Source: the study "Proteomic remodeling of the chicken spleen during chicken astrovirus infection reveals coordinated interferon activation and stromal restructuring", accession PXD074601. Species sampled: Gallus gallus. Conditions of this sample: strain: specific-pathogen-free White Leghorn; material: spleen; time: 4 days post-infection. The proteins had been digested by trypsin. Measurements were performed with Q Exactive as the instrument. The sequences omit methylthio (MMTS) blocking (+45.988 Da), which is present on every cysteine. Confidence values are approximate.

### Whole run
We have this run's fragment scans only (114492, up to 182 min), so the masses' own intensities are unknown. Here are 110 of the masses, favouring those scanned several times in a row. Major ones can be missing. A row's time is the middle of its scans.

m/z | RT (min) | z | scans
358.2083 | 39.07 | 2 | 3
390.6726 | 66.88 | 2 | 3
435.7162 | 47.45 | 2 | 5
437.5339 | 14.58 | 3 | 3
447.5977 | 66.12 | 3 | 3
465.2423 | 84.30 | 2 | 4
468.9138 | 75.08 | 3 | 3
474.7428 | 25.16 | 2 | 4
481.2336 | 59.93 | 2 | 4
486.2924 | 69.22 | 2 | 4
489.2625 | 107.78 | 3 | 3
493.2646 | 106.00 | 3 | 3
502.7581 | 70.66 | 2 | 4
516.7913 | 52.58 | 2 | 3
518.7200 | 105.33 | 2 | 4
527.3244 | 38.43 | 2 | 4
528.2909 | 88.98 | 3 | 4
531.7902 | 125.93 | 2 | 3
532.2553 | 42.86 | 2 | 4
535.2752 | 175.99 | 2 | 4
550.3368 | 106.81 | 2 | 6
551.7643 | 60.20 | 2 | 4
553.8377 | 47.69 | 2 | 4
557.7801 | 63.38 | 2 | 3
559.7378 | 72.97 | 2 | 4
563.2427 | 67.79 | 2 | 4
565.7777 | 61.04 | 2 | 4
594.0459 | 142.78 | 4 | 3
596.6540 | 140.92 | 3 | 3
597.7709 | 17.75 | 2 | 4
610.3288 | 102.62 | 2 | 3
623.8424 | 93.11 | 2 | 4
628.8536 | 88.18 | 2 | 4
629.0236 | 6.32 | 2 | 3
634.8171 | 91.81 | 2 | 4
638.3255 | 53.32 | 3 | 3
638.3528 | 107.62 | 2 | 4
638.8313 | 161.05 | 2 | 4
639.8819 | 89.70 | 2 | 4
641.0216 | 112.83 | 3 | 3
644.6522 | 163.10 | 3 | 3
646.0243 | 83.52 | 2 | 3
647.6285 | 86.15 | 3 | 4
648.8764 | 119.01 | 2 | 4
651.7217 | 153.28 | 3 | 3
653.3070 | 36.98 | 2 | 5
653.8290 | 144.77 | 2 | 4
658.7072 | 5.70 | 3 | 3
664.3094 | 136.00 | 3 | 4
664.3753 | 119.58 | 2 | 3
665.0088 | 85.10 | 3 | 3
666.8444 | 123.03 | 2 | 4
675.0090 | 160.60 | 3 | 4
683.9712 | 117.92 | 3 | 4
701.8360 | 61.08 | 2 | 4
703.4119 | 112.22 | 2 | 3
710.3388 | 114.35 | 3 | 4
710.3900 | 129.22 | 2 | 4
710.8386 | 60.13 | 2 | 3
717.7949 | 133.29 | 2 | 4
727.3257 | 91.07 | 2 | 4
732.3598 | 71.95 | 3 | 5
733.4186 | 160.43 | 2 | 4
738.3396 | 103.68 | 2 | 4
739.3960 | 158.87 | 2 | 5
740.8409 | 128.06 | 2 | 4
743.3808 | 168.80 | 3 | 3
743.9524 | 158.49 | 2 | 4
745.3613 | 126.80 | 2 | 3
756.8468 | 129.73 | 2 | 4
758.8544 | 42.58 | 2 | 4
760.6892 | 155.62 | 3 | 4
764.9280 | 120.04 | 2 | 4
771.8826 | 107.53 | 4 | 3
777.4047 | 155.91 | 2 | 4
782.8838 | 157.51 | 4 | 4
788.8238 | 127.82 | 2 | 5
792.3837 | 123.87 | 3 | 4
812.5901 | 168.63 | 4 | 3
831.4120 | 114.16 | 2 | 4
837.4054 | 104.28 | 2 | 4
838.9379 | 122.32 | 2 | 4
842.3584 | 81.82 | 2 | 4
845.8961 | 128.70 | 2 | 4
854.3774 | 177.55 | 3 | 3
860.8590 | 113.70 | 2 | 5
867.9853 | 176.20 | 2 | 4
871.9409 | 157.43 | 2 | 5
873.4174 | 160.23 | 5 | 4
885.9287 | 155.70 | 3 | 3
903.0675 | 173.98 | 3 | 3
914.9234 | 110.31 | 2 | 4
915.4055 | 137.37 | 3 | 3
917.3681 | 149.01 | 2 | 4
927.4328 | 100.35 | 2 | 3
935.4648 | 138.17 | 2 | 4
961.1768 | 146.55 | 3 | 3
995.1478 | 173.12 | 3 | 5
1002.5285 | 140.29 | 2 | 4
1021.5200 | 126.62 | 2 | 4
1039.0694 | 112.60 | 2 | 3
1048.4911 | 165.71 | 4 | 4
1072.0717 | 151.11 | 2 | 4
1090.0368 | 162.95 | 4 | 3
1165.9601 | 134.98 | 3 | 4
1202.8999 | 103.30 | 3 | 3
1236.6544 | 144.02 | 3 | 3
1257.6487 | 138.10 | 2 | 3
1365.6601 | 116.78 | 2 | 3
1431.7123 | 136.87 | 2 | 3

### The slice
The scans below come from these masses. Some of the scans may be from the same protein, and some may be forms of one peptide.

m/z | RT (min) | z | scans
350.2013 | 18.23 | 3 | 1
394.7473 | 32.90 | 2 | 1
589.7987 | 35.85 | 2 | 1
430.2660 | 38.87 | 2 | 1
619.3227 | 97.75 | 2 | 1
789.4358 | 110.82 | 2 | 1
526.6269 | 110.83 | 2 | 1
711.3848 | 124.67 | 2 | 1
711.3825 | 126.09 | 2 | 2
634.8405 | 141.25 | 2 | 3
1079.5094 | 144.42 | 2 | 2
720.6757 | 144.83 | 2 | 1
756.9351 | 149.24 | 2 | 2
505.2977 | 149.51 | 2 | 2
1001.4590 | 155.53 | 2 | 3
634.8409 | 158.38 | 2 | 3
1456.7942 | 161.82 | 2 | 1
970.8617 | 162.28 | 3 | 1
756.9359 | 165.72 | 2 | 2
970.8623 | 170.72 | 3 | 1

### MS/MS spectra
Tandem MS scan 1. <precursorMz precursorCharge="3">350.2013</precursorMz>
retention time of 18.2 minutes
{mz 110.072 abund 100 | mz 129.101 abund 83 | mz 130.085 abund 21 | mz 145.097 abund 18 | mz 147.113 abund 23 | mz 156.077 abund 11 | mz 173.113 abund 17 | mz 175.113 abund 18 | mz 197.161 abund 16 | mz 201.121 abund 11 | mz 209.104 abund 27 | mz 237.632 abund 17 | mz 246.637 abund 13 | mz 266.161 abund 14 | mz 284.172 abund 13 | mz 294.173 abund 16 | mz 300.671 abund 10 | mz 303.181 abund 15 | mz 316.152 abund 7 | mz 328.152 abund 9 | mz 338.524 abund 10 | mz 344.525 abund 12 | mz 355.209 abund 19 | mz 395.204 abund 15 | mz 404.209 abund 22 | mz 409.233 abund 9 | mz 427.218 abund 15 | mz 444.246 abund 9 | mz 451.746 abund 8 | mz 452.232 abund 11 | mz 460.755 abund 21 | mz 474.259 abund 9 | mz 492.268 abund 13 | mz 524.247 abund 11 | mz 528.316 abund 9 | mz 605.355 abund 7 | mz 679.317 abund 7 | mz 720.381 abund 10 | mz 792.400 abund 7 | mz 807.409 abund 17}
Labelled peaks:
110.072,immonium H
129.101,y1-18
209.104,internal HA
147.113,y1
404.209,y7^2+
130.085,y1-17
460.755,y8^2+
355.209,y3
807.409,y7
395.204,y7-18^2+
303.181,y5^2+
427.218,b4-17
266.161,y2-18
284.172,y2
492.268,y4
246.637,y4^2+
344.525,prec-17^3+
720.381,y6
474.259,y4-18
444.246,b4
451.746,b8^2+
316.152,internal LSD
605.355,y5
Proposed sequence: KLSDLHAHK (confident, 99%)

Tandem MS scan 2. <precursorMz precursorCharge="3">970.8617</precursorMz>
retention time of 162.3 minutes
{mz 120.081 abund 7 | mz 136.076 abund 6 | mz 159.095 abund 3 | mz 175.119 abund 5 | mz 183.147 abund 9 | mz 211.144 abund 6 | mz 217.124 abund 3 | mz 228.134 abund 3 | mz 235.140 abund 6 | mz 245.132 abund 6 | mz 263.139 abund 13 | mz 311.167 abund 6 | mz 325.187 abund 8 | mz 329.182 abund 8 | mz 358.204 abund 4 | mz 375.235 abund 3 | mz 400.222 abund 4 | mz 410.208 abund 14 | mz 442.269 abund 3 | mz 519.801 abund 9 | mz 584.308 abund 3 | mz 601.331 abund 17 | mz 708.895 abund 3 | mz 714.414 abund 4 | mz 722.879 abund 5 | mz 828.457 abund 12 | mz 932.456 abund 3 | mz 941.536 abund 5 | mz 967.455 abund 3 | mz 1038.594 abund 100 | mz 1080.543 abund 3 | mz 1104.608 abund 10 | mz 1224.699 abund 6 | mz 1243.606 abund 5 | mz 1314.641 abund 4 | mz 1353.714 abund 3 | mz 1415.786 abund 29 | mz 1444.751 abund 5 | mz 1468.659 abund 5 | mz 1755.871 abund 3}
Labelled peaks:
1038.594,y9
601.331,y5
828.457,y7
1104.608,b10-18
519.801,y9^2+
329.182,b3
325.187,internal PLN
136.076,immonium Y
211.144,internal PL
1224.699,y11
941.536,y8
1444.751,b13
175.119,y1
722.879,b13^2+
714.414,y6
400.222,internal TNLA
442.269,b4
584.308,y5-17
228.134,internal NL
375.235,y3
Proposed sequence: LTNLAYLYLGHNALESVPLNLPESLR (fairly confident, 90%)

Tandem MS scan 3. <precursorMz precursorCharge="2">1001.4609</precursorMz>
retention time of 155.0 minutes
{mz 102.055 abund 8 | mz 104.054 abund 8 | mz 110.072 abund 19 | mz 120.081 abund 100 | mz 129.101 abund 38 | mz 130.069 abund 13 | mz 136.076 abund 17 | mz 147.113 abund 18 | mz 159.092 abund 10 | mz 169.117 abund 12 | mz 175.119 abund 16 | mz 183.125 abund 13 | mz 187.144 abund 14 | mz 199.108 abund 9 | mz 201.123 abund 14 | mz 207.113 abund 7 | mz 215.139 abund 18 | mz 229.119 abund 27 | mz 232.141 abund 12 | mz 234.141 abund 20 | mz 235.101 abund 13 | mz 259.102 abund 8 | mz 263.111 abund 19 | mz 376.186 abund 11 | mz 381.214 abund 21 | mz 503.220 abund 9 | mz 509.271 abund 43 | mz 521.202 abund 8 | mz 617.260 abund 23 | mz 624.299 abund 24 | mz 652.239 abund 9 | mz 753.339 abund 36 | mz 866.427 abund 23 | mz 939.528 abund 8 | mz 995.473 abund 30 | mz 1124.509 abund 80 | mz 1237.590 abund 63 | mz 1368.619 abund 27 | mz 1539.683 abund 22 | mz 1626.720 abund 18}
Labelled peaks:
120.081,immonium F
1124.509,y10
1237.590,y11
509.271,y5
129.101,y1-18
753.339,y7
995.473,y9
1368.619,y12
229.119,b2
624.299,y6
617.260,b6-17
866.427,y8
1539.683,y14
381.214,y3
234.141,y2
1626.720,y15
147.113,y1
201.123,a2
376.186,b3
503.220,internal MIEE
259.102,internal SGN
104.054,immonium M
102.055,immonium E
Proposed sequence: IDFSGNMIEEIEDGAFSK (confident, 99%)

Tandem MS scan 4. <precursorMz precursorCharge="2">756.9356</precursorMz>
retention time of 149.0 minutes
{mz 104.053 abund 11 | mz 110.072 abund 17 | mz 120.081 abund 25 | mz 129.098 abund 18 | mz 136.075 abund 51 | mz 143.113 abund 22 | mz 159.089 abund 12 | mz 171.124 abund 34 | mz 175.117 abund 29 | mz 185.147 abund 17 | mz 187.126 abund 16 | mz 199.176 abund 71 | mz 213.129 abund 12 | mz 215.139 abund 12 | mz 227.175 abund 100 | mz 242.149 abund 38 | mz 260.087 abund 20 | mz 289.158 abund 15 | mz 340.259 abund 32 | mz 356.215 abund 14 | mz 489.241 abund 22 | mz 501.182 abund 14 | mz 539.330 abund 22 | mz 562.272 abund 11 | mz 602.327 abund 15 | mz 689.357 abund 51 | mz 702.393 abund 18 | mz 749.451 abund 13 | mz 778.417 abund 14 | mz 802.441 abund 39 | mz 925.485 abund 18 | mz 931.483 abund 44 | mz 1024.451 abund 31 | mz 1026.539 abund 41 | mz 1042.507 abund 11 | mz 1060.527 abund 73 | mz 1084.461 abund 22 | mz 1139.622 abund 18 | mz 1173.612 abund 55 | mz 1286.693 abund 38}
Labelled peaks:
227.175,b2
1060.527,y9
1173.612,y10
689.357,y6
931.483,y8
802.441,y7
1286.693,y11
340.259,b3
175.117,y1
489.241,y4
289.158,y2
602.327,y5
356.215,internal LLE
1042.507,y9-18
Proposed sequence: LLLLEELSLAENR (confident, 99%)

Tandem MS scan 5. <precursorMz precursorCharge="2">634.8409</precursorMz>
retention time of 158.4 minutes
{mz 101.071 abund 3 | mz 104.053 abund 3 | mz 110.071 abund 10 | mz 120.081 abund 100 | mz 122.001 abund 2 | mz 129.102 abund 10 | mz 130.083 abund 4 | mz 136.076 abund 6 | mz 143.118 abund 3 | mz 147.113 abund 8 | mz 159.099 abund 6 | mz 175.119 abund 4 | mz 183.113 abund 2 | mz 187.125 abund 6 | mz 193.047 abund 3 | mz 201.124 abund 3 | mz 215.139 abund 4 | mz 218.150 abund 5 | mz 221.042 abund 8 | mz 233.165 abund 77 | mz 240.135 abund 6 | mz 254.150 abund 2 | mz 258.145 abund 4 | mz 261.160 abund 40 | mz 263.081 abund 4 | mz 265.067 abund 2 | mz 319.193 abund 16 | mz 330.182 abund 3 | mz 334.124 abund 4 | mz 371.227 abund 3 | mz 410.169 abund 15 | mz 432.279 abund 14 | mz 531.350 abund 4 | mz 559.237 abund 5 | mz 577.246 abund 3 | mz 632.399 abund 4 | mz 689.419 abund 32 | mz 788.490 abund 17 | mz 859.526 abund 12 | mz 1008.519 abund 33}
Labelled peaks:
120.081,immonium F
233.165,a2
261.160,b2
1008.519,y10
689.419,y7
788.490,y8
432.279,y4
859.526,y9
129.102,y1-18
147.113,y1
221.042,internal CA
240.135,internal VGT-18
218.150,y2
258.145,internal VGT
215.139,internal LT
632.399,y6
531.350,y5
334.124,internal LCA
193.047,internal CA-28
371.227,internal GTVL
201.124,y2-17
Proposed sequence: FLCAVGTVLTAK (confident, 99%)

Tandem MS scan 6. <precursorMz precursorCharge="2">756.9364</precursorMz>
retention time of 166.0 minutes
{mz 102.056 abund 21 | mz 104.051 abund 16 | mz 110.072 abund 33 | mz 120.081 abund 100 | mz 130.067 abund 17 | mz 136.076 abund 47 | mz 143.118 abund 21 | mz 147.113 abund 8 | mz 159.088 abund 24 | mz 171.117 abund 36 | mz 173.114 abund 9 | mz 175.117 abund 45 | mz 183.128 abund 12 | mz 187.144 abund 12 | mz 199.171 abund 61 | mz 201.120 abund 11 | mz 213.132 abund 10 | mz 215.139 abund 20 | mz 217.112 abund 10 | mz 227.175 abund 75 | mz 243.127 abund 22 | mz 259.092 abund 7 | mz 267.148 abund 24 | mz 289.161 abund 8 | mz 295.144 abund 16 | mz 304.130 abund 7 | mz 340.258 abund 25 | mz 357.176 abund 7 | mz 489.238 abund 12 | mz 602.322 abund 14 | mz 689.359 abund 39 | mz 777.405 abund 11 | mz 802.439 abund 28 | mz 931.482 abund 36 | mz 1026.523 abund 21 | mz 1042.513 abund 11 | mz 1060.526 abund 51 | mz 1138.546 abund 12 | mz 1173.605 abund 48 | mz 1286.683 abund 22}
Same precursor as scan 4, but 17 min later. Recurring here: scan 4's y4, y5, y6, y7, y8, y9, y10 and y11.
Labelled peaks:
227.175,b2
1060.526,y9
1173.605,y10
175.117,y1
689.359,y6
931.482,y8
802.439,y7
340.258,b3
1286.683,y11
102.056,immonium E
602.322,y5
489.238,y4
1042.513,y9-18
289.161,y2
259.092,internal EE
Proposed sequence: LLLLEELSLAENR (confident, 99%)

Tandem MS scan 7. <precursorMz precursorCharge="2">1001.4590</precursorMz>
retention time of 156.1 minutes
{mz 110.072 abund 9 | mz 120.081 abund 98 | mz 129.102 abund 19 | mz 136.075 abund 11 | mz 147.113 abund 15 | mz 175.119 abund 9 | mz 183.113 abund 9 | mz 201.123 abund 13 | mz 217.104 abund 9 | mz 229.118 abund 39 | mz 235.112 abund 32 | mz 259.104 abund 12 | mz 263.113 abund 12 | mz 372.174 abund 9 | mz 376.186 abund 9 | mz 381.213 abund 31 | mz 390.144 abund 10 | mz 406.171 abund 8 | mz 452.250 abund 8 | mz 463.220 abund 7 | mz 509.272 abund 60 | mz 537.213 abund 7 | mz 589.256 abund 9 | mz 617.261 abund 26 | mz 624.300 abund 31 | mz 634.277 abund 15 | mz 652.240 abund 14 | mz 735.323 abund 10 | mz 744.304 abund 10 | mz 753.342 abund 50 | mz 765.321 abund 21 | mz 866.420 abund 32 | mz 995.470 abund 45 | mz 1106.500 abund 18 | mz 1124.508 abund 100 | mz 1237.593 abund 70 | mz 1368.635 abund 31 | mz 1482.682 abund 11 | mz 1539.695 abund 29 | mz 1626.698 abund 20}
Same precursor as scan 3. The peaks in common include scan 3's y6, y7, y8, y9, y10, y11, y12 and y14.
Labelled peaks:
1124.508,y10
120.081,immonium F
1237.593,y11
509.272,y5
753.342,y7
995.470,y9
229.118,b2
866.420,y8
381.213,y3
624.300,y6
1368.635,y12
1539.695,y14
617.261,b6-17
765.321,b7
129.102,y1-18
1106.500,y10-18
634.277,b6
147.113,y1
201.123,a2
259.104,internal SGN
1482.682,y13
390.144,internal SGNM
735.323,y7-18
376.186,b3
372.174,internal IEE
452.250,y4
406.171,internal FSGN
463.220,b4
Proposed sequence: IDFSGNMIEEIEDGAFSK (confident, 99%)

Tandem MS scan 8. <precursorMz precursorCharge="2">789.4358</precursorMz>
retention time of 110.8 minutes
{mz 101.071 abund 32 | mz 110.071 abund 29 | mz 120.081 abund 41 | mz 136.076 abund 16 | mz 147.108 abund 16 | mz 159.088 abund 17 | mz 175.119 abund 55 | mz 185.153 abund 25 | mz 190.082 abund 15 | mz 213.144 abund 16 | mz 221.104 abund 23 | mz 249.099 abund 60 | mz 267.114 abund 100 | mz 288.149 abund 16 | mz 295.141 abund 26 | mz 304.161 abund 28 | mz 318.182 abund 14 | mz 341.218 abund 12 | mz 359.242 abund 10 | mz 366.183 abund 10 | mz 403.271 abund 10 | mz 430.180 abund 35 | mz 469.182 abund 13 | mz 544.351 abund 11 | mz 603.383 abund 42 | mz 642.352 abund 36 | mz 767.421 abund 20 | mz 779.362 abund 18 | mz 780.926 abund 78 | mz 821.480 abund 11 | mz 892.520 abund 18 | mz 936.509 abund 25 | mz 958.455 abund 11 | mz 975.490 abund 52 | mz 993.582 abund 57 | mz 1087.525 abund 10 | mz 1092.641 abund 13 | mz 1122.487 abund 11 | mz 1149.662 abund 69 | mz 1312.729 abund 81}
Labelled peaks:
780.926,prec-17^2+
175.119,y1
975.490,b9
603.383,y5
120.081,immonium F
642.352,b6
936.509,y8
958.455,b9-17
Proposed sequence: RIAVSDFADITTLR (tentative, 60%); something unlisted (tentative, 40%)

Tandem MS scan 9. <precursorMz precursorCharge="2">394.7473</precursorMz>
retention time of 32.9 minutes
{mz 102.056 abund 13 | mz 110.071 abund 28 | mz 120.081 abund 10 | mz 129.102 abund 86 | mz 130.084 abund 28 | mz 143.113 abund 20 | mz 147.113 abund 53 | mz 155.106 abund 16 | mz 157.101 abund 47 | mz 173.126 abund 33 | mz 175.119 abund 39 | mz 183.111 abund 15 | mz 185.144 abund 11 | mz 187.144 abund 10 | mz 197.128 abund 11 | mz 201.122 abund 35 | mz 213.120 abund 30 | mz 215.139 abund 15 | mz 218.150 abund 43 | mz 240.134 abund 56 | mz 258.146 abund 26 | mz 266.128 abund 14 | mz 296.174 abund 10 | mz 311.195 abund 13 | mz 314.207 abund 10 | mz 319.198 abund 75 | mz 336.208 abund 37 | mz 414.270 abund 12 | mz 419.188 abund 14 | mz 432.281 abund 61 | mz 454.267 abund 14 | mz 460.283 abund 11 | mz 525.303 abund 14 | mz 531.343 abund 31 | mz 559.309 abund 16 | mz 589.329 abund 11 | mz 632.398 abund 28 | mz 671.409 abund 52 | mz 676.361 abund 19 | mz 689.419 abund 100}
Compared with scan 5, the neutral mass is about 480.19 Da lighter. The peaks in common include scan 5's y1, y2, y4, y6 and y7.
Labelled peaks:
689.419,y7
129.102,a2
319.198,y3
432.281,y4
240.134,b3-18
147.113,y1
671.409,y7-18
218.150,y2
336.208,y7-18^2+
201.122,y2-17
130.084,y1-17
632.398,y6
258.146,b3
215.139,internal LT
414.270,y4-18
197.128,internal LT-18
314.207,internal TVL
187.144,internal LT-28
Proposed sequence: VGTVLTAK (confident, 99%)

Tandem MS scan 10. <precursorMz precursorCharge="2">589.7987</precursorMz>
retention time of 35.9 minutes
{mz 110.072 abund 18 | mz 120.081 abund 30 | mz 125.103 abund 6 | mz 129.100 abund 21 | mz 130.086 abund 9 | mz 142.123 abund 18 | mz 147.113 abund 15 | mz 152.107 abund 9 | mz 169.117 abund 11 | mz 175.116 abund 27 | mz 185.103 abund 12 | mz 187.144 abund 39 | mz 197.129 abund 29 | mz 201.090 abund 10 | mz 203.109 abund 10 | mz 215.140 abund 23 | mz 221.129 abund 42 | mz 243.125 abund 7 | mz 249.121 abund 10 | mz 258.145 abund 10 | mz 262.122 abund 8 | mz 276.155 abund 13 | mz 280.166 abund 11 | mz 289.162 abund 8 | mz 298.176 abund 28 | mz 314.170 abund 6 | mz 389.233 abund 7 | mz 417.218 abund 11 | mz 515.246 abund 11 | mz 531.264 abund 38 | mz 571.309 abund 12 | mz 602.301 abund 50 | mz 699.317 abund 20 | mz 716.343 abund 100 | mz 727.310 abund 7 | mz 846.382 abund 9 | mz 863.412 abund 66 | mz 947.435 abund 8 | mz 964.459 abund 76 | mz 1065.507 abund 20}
Labelled peaks:
716.343,y6
964.459,y8
863.412,y7
602.301,y5
187.144,a2
531.264,y4
120.081,immonium F
197.129,b2-18
298.176,b3-18
215.140,b2
699.317,y6-17
1065.507,y9
417.218,y3
846.382,y7-17
947.435,y8-17
289.162,y2
Proposed sequence: LTTFNANQNR (confident, 99%)

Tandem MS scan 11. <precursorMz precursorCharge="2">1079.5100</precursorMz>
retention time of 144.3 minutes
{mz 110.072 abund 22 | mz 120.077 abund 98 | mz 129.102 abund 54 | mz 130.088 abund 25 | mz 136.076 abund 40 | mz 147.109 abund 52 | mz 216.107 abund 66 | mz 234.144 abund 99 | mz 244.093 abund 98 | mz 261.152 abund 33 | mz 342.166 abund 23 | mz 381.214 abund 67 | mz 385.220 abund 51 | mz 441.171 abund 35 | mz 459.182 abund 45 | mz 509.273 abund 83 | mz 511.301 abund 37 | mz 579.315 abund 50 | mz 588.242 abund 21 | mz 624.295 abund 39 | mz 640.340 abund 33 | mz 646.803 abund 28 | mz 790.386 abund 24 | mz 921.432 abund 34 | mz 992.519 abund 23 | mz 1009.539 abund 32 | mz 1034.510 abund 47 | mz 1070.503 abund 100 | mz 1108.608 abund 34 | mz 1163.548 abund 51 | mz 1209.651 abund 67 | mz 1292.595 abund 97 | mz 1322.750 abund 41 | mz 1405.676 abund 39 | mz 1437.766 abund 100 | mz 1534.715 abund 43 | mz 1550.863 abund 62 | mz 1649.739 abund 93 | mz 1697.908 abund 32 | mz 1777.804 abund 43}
Against scan 3, the neutral mass is about 156.10 Da heavier. Recurring here: scan 3's y2, y3, y5 and y6. Moved by the same mass: that scan's b2 to 385.220 (b3 here).
Labelled peaks:
1070.503,prec-18^2+
234.144,y2
1292.595,b11
1649.739,b14
509.273,y5
381.214,y3
129.102,y1-18
385.220,b3
1163.548,b10
1034.510,b9
1534.715,b13
1777.804,b16
624.295,y6
1405.676,b12
921.432,b8
646.803,b11^2+
130.088,y1-17
790.386,b7
Proposed sequence: RIDFSGNMIEEIEDGAFSK (confident, 99%)
Apparently also in the isolation window: NENTFLDLTVQQIEHLNK/2 at m/z 1078.56, with b2 244.093, b4 459.182, y4 511.301, y5 640.340, y8 1009.539, y9 1108.608, y11 1322.750, y12 1437.766, y13 1550.863

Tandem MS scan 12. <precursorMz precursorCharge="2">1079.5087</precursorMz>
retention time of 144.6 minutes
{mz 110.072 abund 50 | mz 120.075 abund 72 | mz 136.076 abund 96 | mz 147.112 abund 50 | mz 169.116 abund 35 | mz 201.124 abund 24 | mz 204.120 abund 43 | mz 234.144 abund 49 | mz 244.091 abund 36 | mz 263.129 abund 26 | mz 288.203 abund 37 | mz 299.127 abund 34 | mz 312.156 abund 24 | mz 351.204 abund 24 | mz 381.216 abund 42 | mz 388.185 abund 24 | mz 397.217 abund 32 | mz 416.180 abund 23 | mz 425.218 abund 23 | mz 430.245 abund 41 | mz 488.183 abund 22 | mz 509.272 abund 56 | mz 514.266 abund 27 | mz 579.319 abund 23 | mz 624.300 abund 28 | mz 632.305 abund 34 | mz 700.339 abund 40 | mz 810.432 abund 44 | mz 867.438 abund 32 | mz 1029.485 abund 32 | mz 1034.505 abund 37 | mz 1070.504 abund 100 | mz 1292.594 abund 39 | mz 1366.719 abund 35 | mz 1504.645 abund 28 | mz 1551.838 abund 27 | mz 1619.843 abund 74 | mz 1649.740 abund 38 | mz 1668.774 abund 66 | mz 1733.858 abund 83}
Same precursor as scan 11 and at about the same time. Shared peaks include that scan's b9, b11, b14, y2, y3, y5 and y6.
Labelled peaks:
1070.504,prec-18^2+
509.272,y5
147.112,y1
234.144,y2
381.216,y3
1292.594,b11
1649.740,b14
1034.505,b9
244.091,internal DGA
624.300,y6
Proposed sequence: RIDFSGNMIEEIEDGAFSK (fairly confident, 90%)

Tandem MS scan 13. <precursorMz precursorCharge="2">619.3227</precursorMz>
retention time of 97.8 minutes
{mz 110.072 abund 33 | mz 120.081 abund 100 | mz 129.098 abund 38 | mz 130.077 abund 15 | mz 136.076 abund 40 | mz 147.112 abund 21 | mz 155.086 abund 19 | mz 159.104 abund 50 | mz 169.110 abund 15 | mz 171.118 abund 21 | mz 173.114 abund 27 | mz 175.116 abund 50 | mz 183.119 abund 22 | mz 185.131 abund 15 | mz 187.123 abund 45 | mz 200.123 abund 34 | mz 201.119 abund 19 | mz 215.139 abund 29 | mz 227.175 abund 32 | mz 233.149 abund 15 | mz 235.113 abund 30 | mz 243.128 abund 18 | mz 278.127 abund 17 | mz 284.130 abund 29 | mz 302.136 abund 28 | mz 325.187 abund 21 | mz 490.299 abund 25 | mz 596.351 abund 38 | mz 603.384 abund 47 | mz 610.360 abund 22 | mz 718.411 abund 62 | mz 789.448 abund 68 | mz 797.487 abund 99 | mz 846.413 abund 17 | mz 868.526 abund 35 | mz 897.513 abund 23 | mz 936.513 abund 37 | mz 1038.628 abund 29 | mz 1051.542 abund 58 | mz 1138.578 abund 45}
Labelled peaks:
120.081,immonium F
789.448,y7
718.411,y6
1051.542,y9
175.116,y1
603.384,y5
1138.578,y10
936.513,y8
302.136,b3
490.299,y4
Proposed sequence: VSDFADITTLR (confident, 99%)

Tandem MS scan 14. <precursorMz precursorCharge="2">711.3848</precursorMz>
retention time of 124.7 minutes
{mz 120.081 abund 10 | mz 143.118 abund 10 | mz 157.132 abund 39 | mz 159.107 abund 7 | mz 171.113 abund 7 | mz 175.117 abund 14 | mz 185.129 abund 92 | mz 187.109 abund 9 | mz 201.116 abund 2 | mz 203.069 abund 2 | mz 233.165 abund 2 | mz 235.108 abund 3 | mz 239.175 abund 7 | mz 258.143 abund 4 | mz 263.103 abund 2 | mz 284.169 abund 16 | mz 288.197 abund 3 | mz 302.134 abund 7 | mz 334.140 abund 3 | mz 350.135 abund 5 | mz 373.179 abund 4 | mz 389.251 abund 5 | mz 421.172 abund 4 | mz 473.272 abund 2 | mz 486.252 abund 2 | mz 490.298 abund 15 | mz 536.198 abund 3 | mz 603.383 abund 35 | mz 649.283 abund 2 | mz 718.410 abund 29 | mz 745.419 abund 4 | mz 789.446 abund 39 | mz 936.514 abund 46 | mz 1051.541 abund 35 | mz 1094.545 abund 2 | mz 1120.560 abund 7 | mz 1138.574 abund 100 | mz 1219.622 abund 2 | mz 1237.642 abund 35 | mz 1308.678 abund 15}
Against scan 13, the neutral mass is about 184.12 Da heavier. Recurring here: scan 13's y1, y4, y5, y6, y7, y8, y9 and y10. Moved by the same mass: that scan's b3 to 486.252 (b5 here).
Labelled peaks:
1138.574,y10
185.129,b2
936.514,y8
157.132,a2
789.446,y7
1051.541,y9
603.383,y5
1237.642,y11
718.410,y6
1308.678,y12
490.298,y4
175.117,y1
120.081,immonium F
143.118,internal AV-28
187.109,internal VS
171.113,internal AV
302.134,internal VSD
1120.560,y10-18
350.135,internal SDF
389.251,y3
421.172,internal SDFA
258.143,internal AVS
334.140,internal DFA
235.108,internal DF-28
263.103,internal DF
1219.622,y11-18
473.272,y4-17
486.252,b5
Proposed sequence: IAVSDFADITTLR (confident, 99%)

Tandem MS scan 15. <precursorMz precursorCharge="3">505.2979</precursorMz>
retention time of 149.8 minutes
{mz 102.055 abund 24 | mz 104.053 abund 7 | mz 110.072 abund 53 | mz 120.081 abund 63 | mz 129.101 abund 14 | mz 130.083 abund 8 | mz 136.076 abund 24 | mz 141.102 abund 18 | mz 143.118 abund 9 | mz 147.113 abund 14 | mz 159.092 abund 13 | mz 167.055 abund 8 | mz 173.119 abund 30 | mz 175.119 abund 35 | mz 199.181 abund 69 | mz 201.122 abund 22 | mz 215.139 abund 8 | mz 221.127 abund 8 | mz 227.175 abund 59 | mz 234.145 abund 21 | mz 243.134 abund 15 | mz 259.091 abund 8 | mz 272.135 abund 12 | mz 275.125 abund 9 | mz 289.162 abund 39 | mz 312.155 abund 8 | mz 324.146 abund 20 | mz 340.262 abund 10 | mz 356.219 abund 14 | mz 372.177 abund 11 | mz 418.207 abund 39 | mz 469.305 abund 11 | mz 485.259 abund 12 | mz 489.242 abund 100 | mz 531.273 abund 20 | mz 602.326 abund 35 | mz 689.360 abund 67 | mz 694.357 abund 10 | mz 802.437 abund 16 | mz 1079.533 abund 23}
Labelled peaks:
489.242,y4
199.181,a2
689.360,y6
227.175,b2
289.162,y2
418.207,y3
175.119,y1
602.326,y5
102.055,immonium E
201.122,internal LS
802.437,y7
243.134,internal LE
356.219,internal LLE
485.259,internal LLEE
272.135,y2-17
469.305,internal LLLE
372.177,internal LEE
340.262,b3
215.139,internal LE-28
259.091,internal EE
Proposed sequence: LLLLEELSLAENR isolated at M+1 (fairly confident, 90%)

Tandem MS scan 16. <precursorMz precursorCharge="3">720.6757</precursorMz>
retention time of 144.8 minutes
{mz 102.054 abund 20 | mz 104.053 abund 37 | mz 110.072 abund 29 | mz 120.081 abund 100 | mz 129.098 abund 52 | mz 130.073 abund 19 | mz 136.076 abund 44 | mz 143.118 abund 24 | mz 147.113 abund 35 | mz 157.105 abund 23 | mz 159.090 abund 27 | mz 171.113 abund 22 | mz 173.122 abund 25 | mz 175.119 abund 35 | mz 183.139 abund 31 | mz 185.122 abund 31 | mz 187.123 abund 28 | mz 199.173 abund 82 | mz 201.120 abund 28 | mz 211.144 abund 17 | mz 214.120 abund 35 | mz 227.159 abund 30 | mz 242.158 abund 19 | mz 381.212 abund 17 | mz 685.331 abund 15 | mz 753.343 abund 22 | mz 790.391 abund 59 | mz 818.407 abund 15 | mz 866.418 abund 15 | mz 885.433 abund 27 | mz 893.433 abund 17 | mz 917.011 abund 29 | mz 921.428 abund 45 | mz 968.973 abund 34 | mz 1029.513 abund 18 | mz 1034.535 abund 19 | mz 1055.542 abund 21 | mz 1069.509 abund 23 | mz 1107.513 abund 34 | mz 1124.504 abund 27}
Labelled peaks:
120.081,immonium F
790.391,b7
921.428,b8
104.053,immonium M
147.113,y1
1124.504,y10
753.343,y7
102.054,immonium E
893.433,a8
381.212,y3
866.418,y8
Proposed sequence: RIDFSGNMIEEIEDGAFSK isolated at M+2 (fairly confident, 90%)

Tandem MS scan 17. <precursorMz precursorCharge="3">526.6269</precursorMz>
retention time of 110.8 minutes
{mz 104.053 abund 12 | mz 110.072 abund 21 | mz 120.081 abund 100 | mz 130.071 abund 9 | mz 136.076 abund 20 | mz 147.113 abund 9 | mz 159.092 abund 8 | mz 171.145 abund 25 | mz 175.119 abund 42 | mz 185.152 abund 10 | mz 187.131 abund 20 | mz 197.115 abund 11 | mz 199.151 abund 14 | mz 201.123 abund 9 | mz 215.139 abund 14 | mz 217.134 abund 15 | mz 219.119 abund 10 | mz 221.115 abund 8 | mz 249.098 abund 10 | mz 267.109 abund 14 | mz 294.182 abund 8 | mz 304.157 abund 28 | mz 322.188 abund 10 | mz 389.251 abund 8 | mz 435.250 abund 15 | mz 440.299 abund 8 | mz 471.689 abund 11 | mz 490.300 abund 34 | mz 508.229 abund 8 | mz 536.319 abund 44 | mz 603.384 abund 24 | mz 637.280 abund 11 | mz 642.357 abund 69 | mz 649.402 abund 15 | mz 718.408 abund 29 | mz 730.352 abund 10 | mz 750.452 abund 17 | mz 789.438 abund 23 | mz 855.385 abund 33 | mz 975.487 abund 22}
Against scan 14, this peptide measures about 156.10 Da heavier. The peaks in common include scan 14's y1, y3, y4, y5 and y6. Moved by the same mass: that scan's b5 to 642.357 (b6 here).
Labelled peaks:
120.081,immonium F
642.357,b6
175.119,y1
490.300,y4
718.408,y6
603.384,y5
789.438,prec^2+
975.487,b9
215.139,internal IT
389.251,y3
440.299,b4
Proposed sequence: RIAVSDFADITTLR (confident, 99%)

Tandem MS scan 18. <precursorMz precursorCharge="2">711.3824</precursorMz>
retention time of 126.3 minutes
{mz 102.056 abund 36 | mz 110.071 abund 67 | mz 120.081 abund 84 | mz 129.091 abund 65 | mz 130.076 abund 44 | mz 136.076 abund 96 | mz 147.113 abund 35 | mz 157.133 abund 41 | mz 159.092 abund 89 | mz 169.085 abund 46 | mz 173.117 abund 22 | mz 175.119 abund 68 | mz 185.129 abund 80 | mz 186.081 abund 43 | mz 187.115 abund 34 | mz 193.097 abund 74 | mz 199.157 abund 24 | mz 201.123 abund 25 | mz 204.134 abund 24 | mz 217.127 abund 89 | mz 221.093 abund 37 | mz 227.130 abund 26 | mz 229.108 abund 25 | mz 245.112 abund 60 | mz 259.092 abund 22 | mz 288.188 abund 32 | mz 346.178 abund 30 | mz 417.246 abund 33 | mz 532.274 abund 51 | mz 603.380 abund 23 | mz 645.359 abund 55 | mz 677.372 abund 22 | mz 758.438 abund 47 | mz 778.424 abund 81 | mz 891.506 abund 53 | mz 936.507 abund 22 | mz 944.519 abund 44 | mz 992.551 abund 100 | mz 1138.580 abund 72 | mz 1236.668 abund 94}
Labelled peaks:
992.551,y9
1236.668,y11
120.081,immonium F
778.424,y7
175.119,y1
891.506,y8
346.178,internal PFT
677.372,y6
Proposed sequence: GQPFTITLNFAGR (fairly confident, 90%)

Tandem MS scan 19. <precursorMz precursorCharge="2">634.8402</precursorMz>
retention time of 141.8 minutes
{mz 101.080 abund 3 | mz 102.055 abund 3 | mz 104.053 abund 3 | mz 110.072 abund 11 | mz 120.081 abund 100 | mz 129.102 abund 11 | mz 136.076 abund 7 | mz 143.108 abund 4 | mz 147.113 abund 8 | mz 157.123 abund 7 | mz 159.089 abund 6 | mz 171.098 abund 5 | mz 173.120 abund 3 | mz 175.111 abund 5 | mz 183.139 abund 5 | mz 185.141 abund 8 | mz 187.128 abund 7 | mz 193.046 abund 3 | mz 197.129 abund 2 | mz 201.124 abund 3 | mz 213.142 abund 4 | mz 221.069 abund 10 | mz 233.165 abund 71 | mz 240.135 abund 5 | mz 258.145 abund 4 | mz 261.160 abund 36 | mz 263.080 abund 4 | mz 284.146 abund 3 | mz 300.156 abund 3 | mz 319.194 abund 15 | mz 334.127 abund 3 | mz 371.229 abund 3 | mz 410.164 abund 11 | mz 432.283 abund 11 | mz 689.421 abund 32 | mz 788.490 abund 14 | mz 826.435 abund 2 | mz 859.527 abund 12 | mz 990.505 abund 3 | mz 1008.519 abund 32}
The same precursor as scan 5, but 17 min earlier. The peaks in common include that scan's b2, y1, y4, y7, y8, y9 and y10.
Labelled peaks:
120.081,immonium F
233.165,a2
261.160,b2
689.421,y7
1008.519,y10
788.490,y8
859.527,y9
432.283,y4
129.102,y1-18
147.113,y1
240.135,internal VGT-18
258.145,internal VGT
371.229,internal GTVL
990.505,y10-18
201.124,y2-17
334.127,internal LCA
Proposed sequence: FLCAVGTVLTAK (confident, 99%)

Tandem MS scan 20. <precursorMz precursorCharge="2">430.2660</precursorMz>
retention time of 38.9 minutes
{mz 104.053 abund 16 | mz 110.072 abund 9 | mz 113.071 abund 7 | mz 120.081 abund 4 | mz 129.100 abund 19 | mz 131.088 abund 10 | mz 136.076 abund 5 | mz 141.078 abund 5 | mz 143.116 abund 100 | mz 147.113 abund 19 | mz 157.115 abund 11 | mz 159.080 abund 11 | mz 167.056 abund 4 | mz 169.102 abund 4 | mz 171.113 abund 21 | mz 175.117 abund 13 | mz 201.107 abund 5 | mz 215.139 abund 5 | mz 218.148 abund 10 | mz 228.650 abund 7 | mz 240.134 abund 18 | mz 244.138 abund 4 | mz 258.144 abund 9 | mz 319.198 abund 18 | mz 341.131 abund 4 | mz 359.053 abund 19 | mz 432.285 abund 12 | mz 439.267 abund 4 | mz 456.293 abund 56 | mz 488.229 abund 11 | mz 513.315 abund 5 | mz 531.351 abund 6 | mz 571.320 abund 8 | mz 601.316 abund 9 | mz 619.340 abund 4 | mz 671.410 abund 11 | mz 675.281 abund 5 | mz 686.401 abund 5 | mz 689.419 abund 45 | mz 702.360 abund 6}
Relative to scan 9, the neutral mass is about 71.04 Da heavier. Shared peaks include that scan's y1, y2, y3, y4 and y7.
Labelled peaks:
143.116,a2
689.419,y7
171.113,b2
147.113,y1
319.198,y3
240.134,internal VGT-18
432.285,y4
671.410,y7-18
218.148,y2
258.144,internal VGT
531.351,y5
215.139,internal LT
Proposed sequence: AVGTVLTAK (confident, 99%)

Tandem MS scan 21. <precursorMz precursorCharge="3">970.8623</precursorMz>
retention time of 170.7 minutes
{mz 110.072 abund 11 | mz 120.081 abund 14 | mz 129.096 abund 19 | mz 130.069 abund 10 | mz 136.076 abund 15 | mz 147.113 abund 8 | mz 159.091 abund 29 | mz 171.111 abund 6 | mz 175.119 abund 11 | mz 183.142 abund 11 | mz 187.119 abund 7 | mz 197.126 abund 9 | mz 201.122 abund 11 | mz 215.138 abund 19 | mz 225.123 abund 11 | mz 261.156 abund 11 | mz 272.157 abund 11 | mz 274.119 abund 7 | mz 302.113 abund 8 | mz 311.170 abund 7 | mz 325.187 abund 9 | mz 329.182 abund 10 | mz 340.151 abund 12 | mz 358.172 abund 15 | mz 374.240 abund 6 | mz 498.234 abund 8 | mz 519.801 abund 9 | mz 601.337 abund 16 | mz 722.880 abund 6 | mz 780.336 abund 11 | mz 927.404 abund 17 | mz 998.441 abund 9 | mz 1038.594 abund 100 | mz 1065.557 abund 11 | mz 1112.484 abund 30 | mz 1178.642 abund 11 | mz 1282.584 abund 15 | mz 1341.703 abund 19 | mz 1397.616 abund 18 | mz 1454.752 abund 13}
The same precursor as scan 2, but 8 min later. Recurring here: that scan's b3, b13^2+, y1, y5, y9 and y9^2+.
Labelled peaks:
1038.594,y9
215.138,b2
601.337,y5
136.076,immonium Y
175.119,y1
110.072,immonium H
329.182,b3
197.126,b2-18
519.801,y9^2+
325.187,internal PLN
311.170,b3-18
722.880,b13^2+
Proposed sequence: LTNLAYLYLGHNALESVPLNLPESLR (tentative, 60%); something unlisted (tentative, 40%)

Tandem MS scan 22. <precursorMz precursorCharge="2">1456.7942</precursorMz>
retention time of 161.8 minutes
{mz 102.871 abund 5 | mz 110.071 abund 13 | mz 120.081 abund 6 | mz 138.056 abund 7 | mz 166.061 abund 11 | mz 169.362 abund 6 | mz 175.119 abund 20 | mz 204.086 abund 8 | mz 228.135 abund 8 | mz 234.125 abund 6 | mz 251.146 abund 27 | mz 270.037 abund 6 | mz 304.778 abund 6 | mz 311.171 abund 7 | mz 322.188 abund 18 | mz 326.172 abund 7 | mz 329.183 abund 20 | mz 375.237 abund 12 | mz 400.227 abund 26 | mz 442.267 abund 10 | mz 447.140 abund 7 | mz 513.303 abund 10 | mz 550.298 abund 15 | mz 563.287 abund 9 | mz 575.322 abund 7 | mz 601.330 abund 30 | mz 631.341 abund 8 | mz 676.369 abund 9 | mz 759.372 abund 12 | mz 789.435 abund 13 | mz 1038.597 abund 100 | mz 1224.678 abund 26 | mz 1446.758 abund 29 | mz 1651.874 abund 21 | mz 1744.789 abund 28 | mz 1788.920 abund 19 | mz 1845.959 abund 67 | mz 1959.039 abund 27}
Labelled peaks:
1038.597,y9
1845.959,y17
601.330,y5
1446.758,prec-18^2+
1959.039,y18
1224.678,y11
1651.874,y15
329.183,b3
175.119,y1
110.071,immonium H
375.237,y3
513.303,b5
442.267,b4
676.369,b6
228.135,internal NL
311.171,b3-18
Proposed sequence: LTNLAYLYLGHNALESVPLNLPESLR isolated at M+2 (fairly confident, 90%)

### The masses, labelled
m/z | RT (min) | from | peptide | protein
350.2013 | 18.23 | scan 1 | KLSDLHAHK | HBAA (or a close relative)
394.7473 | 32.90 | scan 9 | VGTVLTAK | HBAA (or a close relative)
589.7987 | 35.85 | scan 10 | LTTFNANQNR | OGN
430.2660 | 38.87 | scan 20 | AVGTVLTAK | HBAA (or a close relative)
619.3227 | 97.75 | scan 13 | VSDFADITTLR | OGN
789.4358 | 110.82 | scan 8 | RIAVSDFADITTLR (uncertain) | OGN, if the peptide is right
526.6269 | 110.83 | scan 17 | RIAVSDFADITTLR | OGN
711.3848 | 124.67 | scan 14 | IAVSDFADITTLR | OGN
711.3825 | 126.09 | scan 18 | GQPFTITLNFAGR | -
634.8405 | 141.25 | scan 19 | FLCAVGTVLTAK | HBAA (or a close relative)
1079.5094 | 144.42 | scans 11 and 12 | RIDFSGNMIEEIEDGAFSK | OGN
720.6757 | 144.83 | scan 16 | RIDFSGNMIEEIEDGAFSK isolated at M+2 | OGN
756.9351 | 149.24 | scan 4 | LLLLEELSLAENR | OGN
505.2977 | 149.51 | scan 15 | LLLLEELSLAENR isolated at M+1 | OGN
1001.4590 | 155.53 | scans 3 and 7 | IDFSGNMIEEIEDGAFSK | OGN
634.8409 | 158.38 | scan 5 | FLCAVGTVLTAK | HBAA (or a close relative)
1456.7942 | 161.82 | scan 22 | LTNLAYLYLGHNALESVPLNLPESLR isolated at M+2 | OGN
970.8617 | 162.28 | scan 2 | LTNLAYLYLGHNALESVPLNLPESLR | OGN
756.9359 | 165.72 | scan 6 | LLLLEELSLAENR | OGN
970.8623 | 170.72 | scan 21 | LTNLAYLYLGHNALESVPLNLPESLR (uncertain) | OGN, if the peptide is right

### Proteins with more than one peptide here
- Scans 1, 5, 9, 19 and 20: 4 peptides of Hemoglobin subunit alpha-A (HBAA, P01994). These scans cover residues 83-91 and 129-140 of its 142 residues.
- Scans 2, 3, 4, 6, 7, 10, 11, 12, 13, 14, 15, 16, 17 and 22: 8 peptides of Mimecan (OGN, Q9W6H0). These scans cover residues 129-174, 185-194 and 208-233 of its 294 residues. Scans 8 and 21 may belong here too.